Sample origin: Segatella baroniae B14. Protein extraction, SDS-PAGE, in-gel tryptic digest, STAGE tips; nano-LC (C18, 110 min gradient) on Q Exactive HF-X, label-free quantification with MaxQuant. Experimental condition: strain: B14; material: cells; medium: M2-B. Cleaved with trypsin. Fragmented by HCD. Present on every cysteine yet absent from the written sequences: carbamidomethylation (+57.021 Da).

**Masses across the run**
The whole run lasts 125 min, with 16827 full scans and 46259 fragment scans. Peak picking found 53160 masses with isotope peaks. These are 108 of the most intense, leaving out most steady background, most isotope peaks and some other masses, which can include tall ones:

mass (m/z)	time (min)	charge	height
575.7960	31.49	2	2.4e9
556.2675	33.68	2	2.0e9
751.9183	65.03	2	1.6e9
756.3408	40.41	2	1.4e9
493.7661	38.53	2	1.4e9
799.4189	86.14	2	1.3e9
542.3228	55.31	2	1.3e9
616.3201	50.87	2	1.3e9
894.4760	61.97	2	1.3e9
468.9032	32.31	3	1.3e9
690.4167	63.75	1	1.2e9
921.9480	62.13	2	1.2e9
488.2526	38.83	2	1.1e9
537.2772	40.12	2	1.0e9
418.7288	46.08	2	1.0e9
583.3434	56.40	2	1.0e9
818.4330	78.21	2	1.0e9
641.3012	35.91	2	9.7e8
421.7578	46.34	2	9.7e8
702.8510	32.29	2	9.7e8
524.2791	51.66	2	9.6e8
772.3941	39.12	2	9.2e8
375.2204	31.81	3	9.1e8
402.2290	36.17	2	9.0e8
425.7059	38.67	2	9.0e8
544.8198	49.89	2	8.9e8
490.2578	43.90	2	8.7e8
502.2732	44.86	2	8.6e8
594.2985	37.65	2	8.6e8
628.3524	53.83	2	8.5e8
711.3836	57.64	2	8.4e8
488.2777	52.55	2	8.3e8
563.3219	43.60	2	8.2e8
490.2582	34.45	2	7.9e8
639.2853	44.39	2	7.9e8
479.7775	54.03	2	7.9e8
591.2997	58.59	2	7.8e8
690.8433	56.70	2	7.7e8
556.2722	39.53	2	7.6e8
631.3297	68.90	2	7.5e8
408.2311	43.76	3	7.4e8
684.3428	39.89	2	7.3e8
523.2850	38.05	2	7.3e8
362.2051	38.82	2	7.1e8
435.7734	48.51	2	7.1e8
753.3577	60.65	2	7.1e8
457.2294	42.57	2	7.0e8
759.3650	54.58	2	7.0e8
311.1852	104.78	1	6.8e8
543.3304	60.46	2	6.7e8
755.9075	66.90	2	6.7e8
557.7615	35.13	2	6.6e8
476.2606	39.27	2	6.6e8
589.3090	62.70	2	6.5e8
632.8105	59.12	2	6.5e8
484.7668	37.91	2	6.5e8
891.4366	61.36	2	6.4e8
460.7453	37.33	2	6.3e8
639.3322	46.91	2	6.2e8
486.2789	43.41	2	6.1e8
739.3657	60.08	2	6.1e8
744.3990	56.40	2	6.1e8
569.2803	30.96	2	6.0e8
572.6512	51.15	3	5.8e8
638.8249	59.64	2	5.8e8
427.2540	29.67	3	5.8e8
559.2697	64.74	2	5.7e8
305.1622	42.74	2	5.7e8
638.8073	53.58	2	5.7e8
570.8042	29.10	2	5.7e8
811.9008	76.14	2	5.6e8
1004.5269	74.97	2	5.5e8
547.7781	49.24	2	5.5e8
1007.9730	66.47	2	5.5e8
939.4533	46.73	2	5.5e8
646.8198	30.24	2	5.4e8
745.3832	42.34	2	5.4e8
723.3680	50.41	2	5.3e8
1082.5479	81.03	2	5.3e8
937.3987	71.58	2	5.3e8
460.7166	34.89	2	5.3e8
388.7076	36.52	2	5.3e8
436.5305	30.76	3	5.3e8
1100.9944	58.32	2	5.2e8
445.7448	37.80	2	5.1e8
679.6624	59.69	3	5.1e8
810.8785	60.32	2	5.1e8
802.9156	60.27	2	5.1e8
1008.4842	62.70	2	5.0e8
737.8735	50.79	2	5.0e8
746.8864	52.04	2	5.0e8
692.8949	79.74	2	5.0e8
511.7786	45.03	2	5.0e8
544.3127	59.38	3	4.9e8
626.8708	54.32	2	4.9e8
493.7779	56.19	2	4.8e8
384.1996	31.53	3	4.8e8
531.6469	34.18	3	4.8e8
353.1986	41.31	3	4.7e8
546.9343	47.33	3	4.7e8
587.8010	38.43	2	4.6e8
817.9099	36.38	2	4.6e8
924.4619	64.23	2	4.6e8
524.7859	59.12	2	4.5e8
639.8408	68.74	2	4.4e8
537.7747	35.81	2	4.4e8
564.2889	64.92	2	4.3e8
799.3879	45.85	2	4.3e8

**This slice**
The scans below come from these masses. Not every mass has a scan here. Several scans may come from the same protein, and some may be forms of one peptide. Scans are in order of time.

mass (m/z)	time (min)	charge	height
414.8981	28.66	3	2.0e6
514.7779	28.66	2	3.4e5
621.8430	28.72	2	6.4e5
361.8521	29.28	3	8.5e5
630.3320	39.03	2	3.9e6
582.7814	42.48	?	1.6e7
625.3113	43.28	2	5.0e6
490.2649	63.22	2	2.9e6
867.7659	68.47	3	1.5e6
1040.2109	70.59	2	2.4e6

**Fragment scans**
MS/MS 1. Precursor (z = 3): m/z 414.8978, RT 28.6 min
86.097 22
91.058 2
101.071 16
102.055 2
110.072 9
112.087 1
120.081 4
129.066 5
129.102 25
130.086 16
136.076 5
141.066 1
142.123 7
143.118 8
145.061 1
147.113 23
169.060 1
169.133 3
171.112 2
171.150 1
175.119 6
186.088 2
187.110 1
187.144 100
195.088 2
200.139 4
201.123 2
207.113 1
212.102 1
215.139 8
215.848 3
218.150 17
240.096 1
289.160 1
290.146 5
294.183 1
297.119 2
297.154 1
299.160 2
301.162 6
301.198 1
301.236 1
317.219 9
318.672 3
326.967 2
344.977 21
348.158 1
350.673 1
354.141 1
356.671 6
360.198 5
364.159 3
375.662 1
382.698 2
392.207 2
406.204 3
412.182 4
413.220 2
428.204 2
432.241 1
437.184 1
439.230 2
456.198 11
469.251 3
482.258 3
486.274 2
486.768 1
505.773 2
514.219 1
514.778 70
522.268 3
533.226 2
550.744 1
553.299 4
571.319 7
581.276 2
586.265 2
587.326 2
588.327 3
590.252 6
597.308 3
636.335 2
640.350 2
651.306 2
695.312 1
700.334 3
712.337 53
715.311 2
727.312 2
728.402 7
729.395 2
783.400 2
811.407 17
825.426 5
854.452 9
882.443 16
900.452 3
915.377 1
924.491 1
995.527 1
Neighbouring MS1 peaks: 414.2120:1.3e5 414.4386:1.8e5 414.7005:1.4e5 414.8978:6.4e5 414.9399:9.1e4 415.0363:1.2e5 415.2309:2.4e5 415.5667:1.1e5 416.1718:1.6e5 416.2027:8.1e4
Best match: TIGSRPAQDVAK
Est. probability: 0.99
Lower-ranked matches: n/a
From: TonB-dependent receptor, plug (PBR_0916, D8DVB6, Segatella baroniae)
Peak labels: 187.144 a2 | 514.778 y10^2 | 129.102 y1-H2O | 147.113 y1 | 86.097 imm. L/I | 218.150 y2 | 101.071 imm. Q | 130.086 y1-NH3 | 317.219 y3 | 215.139 b2 | 143.118 int IG-CO | 571.319 y11^2 | 728.402 y7 | 301.162 int GSR | 200.139 y2-H2O | 412.182 int PAQD | 505.773 y10-H2O^2 | 201.123 y2-NH3 | 171.112 int IG | 145.061 int GS | 297.154 int PAQ | 112.087 imm. R-NH3 | 432.241 y4

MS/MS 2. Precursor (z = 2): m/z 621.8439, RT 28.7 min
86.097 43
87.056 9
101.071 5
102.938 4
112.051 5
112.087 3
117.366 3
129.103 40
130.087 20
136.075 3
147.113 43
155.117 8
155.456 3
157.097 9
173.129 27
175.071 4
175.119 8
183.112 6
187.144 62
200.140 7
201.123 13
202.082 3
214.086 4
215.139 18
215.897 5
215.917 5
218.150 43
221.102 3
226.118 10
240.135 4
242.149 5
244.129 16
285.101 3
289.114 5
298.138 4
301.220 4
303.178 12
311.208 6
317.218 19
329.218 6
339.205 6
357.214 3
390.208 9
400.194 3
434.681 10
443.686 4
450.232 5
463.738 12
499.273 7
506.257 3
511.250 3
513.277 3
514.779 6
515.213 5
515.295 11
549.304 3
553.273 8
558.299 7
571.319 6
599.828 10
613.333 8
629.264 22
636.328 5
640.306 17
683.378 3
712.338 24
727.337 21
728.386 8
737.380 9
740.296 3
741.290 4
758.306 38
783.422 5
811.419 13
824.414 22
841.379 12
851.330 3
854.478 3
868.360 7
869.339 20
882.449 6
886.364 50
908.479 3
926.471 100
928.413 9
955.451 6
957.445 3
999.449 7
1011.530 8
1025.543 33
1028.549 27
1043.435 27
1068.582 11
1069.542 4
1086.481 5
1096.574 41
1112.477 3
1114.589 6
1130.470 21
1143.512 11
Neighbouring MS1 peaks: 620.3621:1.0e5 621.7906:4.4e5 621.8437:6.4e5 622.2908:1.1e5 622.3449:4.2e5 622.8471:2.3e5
The same neutral mass as scan 1, at another charge and at about the same time. The peaks in common include scan 1's b2, y1, y2, y3, y7, y10^2 and y11^2.
Best match: TIGSRPAQDVAK
Est. probability: 0.99
Lower-ranked matches: n/a
From: TonB-dependent receptor, plug (PBR_0916, D8DVB6, Segatella baroniae)
Peak labels: 926.471 b9 | 187.144 a2 | 147.113 y1 | 86.097 imm. L/I | 218.150 y2 | 1096.574 b11 | 129.103 y1-H2O | 1025.543 b10 | 1028.549 y10 | 130.087 y1-NH3 | 317.218 y3 | 215.139 b2 | 201.123 y2-NH3 | 463.738 b9^2 | 515.295 b5 | 1068.582 a11 | 613.333 prec-NH3^2 | 1011.530 y10-NH3 | 728.386 y7 | 200.140 y2-H2O | 571.319 y11^2 | 514.779 y10^2 | 101.071 imm. Q | 112.087 imm. R-NH3 | 513.277 b10^2 | 683.378 b7 | 511.250 int PAQDV
Probably co-isolated: SSNMSTSVSSTR (2+, m/z 622.28): 175.071 b2 | 175.119 y1 | 289.114 b3 | 450.232 y4 | 636.328 y6 | 737.380 y7 | 824.414 y8 | 955.451 y9

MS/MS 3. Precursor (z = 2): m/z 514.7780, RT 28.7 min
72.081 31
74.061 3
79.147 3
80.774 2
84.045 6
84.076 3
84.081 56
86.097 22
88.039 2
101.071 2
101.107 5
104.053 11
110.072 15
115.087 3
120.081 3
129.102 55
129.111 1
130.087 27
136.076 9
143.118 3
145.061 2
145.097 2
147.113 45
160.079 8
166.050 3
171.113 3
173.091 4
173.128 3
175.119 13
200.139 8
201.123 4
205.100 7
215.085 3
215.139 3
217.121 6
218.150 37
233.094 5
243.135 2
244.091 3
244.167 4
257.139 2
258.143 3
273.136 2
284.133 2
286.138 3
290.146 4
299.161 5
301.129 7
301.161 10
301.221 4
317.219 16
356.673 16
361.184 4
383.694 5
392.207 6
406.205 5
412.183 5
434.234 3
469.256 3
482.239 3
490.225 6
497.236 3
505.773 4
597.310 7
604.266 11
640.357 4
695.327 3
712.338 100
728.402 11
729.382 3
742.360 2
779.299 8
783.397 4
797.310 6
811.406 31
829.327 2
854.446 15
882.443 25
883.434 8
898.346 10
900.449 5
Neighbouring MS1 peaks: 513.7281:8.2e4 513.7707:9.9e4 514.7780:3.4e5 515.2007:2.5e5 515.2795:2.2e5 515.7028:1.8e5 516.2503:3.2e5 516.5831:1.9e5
Compared with scan 1, the neutral mass is about 214.13 Da lighter. The two peak together, so the shorter may have broken off the longer in the ion source. The peaks in common include that scan's y1, y2, y3 and y7.
Best match: GSRPAQDVAK
Est. probability: 0.99
Lower-ranked matches: n/a
From: TonB-dependent receptor, plug (PBR_0916, D8DVB6, Segatella baroniae)
Peak labels: 712.338 b7 | 84.081 imm. K-NH3 | 129.102 y1-H2O | 147.113 y1 | 218.150 y2 | 72.081 imm. V | 811.406 b8 | 130.087 y1-NH3 | 882.443 b9 | 317.219 y3 | 356.673 b7^2 | 854.446 a9 | 728.402 y7 | 301.161 b3 | 200.139 y2-H2O | 597.310 b6 | 84.045 imm. Q-NH3 | 101.107 imm. K | 406.205 b8^2 | 412.183 int PAQD | 299.161 b6^2 | 505.773 prec-H2O^2 | 201.123 y2-NH3 | 286.138 int DVA | 469.256 b5 | 171.113 int VA | 434.234 y8-NH3^2 | 244.091 int QD | 143.118 int VA-CO | 88.039 imm. D | 145.061 b2 | 284.133 b3-NH3 | 101.071 imm. Q

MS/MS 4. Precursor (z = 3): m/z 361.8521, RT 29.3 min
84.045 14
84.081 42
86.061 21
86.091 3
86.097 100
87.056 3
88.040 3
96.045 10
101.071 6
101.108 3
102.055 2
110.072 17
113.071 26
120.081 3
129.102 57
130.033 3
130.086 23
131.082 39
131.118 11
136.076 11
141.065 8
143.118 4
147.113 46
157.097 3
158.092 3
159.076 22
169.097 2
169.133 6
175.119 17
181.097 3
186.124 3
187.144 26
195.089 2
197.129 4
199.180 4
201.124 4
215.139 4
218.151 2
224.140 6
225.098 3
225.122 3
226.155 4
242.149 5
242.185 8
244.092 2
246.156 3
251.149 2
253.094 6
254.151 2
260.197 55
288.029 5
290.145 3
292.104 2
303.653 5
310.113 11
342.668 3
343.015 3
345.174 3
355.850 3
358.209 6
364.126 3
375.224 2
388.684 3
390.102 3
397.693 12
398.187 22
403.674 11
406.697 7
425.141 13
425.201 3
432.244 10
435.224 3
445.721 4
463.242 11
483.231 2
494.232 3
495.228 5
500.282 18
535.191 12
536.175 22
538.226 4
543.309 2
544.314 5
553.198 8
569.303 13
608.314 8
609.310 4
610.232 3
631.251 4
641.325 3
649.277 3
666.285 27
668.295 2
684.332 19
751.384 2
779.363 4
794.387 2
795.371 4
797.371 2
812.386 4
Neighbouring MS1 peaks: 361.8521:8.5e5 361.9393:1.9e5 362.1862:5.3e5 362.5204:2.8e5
Best match: GTLQDHGDLK
Est. probability: 0.99
Lower-ranked matches: n/a
From: TonB-dependent receptor, plug (PBR_0916, D8DVB6, Segatella baroniae)
Peak labels: 86.097 imm. L/I | 129.102 y1-H2O | 260.197 y2 | 147.113 y1 | 84.081 imm. K-NH3 | 131.082 a2 | 187.144 int TL-CO | 130.086 y1-NH3 | 398.187 y7-NH3^2 | 159.076 b2 | 684.332 y6 | 110.072 imm. H | 84.045 imm. Q-NH3 | 425.141 int DHGD | 569.303 y5 | 397.693 y7-H2O^2 | 463.242 y8^2 | 310.113 int DHG | 403.674 b8-H2O^2 | 432.244 y4 | 242.185 y2-H2O | 141.065 b2-H2O | 406.697 y7^2 | 101.071 imm. Q | 253.094 int DH | 242.149 int LQ | 812.386 y7 | 795.371 y7-NH3 | 197.129 int TL-H2O | 215.139 int TL | 494.232 int LQDH | 342.668 y6^2 | 88.040 imm. D | 225.098 int DH-CO | 355.850 prec-H2O^3 | 101.108 imm. K | 375.224 y3 | 244.092 int QD | 254.151 b3-H2O | 195.089 int HG | 794.387 y7-H2O

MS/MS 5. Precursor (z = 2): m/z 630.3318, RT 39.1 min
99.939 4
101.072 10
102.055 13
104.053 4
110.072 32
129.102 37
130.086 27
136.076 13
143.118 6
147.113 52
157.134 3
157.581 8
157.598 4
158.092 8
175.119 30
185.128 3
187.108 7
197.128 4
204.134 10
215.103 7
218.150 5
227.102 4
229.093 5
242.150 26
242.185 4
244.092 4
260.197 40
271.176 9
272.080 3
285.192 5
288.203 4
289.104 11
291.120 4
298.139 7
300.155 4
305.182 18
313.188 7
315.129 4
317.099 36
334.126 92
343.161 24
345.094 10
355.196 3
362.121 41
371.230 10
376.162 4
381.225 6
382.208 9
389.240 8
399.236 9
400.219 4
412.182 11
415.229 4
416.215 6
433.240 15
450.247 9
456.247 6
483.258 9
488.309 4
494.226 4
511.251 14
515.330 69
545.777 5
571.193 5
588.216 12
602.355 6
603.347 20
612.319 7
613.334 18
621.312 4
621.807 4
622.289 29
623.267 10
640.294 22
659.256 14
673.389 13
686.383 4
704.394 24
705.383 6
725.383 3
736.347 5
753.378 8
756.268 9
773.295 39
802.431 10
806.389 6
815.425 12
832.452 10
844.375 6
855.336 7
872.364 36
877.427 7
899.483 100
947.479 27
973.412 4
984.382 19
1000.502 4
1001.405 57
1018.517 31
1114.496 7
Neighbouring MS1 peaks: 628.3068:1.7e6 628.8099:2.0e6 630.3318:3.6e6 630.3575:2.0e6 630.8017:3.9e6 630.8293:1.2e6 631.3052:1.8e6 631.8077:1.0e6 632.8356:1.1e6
Best match: AGIADQTGIQTGK
Est. probability: 0.99
Lower-ranked matches: n/a
From: TonB-dependent receptor, plug (PBR_0916, D8DVB6, Segatella baroniae)
Peak labels: 147.113 y1 | 129.102 y1-H2O | 1018.517 y10 | 130.086 y1-NH3 | 947.479 y9 | 242.150 b3 | 704.394 y7 | 640.294 b7-NH3 | 603.347 y6 | 305.182 y3 | 433.240 y4 | 815.425 y8-NH3 | 101.072 a2 | 204.134 y2 | 832.452 y8 | 187.108 y2-NH3 | 313.188 b4 | 416.215 y4-NH3 | 285.192 a4 | 415.229 y4-H2O | 315.129 int ADQ | 300.155 int IAD | 400.219 int QTGI | 1000.502 y10-H2O | 686.383 y7-H2O

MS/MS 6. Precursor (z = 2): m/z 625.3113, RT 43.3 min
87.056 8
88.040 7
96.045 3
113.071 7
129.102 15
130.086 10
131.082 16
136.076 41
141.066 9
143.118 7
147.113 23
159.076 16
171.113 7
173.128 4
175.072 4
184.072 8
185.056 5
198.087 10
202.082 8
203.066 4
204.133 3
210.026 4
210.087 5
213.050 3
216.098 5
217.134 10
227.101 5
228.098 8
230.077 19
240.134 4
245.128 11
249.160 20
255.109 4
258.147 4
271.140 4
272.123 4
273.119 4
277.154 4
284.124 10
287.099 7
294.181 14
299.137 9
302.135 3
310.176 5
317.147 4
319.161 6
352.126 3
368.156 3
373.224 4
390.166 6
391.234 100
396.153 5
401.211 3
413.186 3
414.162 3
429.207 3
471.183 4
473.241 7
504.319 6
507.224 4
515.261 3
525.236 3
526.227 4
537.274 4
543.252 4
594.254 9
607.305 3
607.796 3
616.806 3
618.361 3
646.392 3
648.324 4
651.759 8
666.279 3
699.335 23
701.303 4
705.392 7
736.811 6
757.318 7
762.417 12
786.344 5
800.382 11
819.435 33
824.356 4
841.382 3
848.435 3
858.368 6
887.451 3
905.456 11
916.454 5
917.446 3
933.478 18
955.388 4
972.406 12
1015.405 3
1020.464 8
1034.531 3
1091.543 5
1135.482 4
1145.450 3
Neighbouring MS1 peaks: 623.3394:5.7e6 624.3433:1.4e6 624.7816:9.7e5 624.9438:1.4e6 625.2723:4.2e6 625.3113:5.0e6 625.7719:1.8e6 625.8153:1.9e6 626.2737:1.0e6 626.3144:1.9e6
Best match: GSTVGTVTDIDGK
Est. probability: 0.70
Lower-ranked matches: GTSVGTVTDIDGK, probability 0.10
These differ by one swap of neighbours.
From: TonB-dependent receptor, plug (PBR_0916, D8DVB6, Segatella baroniae), if the peptide is right
Peak labels for the leading candidate: 147.113 y1 | 129.102 y1-H2O | 800.382 b9-H2O | 905.456 y9 | 130.086 y1-NH3 | 228.098 b3-H2O | 88.040 imm. D | 319.161 y3 | 648.324 y6 | 302.135 y3-NH3 | 204.133 y2 | 616.806 prec-NH3^2 | 887.451 y9-H2O | 848.435 y8
Probably co-isolated: LYNTYSGMGDK (2+, m/z 624.78): 277.154 b2 | 507.224 y5 | 594.254 y6 | 757.318 y7 | 858.368 y8 | 972.406 y9

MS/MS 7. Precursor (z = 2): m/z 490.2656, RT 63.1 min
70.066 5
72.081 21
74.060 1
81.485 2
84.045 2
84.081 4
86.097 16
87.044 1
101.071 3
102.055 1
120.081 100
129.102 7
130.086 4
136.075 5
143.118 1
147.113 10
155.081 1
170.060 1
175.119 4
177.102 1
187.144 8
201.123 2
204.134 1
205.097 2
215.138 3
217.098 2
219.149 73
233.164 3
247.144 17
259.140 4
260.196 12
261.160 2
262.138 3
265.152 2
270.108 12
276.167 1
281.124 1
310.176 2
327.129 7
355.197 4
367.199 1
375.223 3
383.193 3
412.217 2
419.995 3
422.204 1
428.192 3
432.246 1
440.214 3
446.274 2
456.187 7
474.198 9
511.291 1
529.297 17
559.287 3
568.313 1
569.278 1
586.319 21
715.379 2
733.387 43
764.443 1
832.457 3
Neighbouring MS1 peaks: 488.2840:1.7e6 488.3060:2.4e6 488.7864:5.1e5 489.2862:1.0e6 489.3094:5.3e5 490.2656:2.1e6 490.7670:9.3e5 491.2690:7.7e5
Best match: FVFGPGDIK
Est. probability: 0.99
Lower-ranked matches: n/a
From: TonB-dependent receptor, plug (PBR_0916, D8DVB6, Segatella baroniae)
Peak labels: 120.081 imm. F | 219.149 a2 | 733.387 y7 | 586.319 y6 | 72.081 imm. V | 247.144 b2 | 529.297 y5 | 86.097 imm. L/I | 270.108 int PGD | 260.196 y2 | 147.113 y1 | 327.129 int GPGD | 129.102 y1-H2O | 70.066 imm. P | 84.081 imm. K-NH3 | 130.086 y1-NH3 | 383.193 int PGDI | 375.223 y3 | 832.457 y8 | 265.152 y5^2 | 715.379 y7-H2O | 205.097 int FG | 367.199 y7^2 | 155.081 int GP | 432.246 y4 | 177.102 int FG-CO | 511.291 y5-H2O | 568.313 y6-H2O

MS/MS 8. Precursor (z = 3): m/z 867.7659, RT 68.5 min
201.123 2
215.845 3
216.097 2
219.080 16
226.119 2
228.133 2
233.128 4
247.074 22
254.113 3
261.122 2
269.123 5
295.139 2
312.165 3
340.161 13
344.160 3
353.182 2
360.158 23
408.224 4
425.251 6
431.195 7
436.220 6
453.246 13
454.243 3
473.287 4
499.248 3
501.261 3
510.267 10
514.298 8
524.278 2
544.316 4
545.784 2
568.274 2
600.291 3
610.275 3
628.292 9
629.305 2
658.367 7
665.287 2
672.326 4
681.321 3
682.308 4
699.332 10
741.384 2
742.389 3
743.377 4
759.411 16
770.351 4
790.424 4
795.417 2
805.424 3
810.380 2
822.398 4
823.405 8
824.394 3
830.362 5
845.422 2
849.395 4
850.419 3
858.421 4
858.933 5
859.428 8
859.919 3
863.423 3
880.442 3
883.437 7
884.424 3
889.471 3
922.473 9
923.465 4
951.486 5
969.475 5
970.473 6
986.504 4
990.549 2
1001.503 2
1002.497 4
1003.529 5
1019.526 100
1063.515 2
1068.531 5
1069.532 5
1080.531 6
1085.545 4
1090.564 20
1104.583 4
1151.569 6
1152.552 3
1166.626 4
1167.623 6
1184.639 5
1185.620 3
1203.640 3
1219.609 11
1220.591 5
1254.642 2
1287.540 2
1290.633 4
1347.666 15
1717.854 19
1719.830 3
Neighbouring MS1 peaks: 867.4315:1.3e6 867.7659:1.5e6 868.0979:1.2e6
Best match: DMLAPGNALPSSVGAEAPYTNAGQLR selected as M+1
Est. probability: 0.99
Lower-ranked matches: n/a
From: TonB-dependent receptor, plug (PBR_0916, D8DVB6, Segatella baroniae)
Peak labels: 1019.526 y9 | 360.158 b3 | 247.074 b2 | 1090.564 y10 | 1717.854 y17 | 759.411 y7 | 219.080 a2 | 1347.666 y13 | 340.161 int APGN | 453.246 int PGNAL | 1219.609 y11 | 510.267 y9^2 | 922.473 y8 | 859.428 y17^2 | 658.367 y6 | 883.437 b9 | 431.195 b4 | 951.486 y19^2 | 269.123 int PGN | 473.287 y4 | 1085.545 y22^2 | 233.128 int PY-CO | 770.351 b8 | 1290.633 y12 | 1002.497 y9-NH3 | 544.316 y5 | 499.248 int PSSVGA | 742.389 y7-NH3 | 850.419 y17-H2O^2 | 501.261 y9-H2O^2 | 216.097 int TN | 1001.503 y9-H2O | 545.784 y10^2 | 261.122 int PY | 226.119 int APG | 228.133 int VGA

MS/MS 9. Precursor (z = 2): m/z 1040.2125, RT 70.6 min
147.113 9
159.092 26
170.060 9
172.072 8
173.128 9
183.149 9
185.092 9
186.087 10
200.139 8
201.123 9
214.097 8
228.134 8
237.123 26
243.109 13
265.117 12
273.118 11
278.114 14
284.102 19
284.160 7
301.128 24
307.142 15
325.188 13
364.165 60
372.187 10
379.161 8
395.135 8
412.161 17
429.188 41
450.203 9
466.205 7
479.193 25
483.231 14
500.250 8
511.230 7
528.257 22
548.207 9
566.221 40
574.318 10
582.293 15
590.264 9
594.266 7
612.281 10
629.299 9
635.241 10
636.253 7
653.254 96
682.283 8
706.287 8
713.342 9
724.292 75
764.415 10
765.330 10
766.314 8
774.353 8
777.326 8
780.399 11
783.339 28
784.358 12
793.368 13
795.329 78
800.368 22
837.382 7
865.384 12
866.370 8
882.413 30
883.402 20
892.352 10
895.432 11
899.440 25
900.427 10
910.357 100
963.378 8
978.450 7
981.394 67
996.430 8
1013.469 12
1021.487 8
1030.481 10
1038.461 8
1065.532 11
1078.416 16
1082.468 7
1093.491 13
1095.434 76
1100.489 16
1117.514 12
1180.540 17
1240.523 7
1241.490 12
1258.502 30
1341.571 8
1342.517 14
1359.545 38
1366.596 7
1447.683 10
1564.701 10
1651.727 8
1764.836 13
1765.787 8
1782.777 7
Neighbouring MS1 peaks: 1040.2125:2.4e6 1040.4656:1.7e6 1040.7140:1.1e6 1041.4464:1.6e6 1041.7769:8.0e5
Best match: unassigned

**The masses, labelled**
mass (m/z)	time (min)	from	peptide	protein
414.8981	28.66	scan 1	TIGSRPAQDVAK	TonB-dependent receptor, plug (D8DVB6)
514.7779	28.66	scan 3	GSRPAQDVAK	TonB-dependent receptor, plug (D8DVB6)
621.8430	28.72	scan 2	TIGSRPAQDVAK	TonB-dependent receptor, plug (D8DVB6)
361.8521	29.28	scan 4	GTLQDHGDLK	TonB-dependent receptor, plug (D8DVB6)
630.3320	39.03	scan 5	AGIADQTGIQTGK	TonB-dependent receptor, plug (D8DVB6)
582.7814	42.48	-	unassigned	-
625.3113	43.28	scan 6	GSTVGTVTDIDGK (uncertain)	TonB-dependent receptor, plug (D8DVB6), if the peptide is right
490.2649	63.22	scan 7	FVFGPGDIK	TonB-dependent receptor, plug (D8DVB6)
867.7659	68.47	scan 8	DMLAPGNALPSSVGAEAPYTNAGQLR selected as M+1	TonB-dependent receptor, plug (D8DVB6)
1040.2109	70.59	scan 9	unassigned	-

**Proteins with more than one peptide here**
- Scans 1, 2, 3, 4, 5, 7 and 8: 6 peptides of TonB-dependent receptor, plug (PBR_0916, D8DVB6, Segatella baroniae). These scans cover residues 140-151, 762-787, 875-896 and 911-920 of its 1115 residues. Scan 6 may belong here too.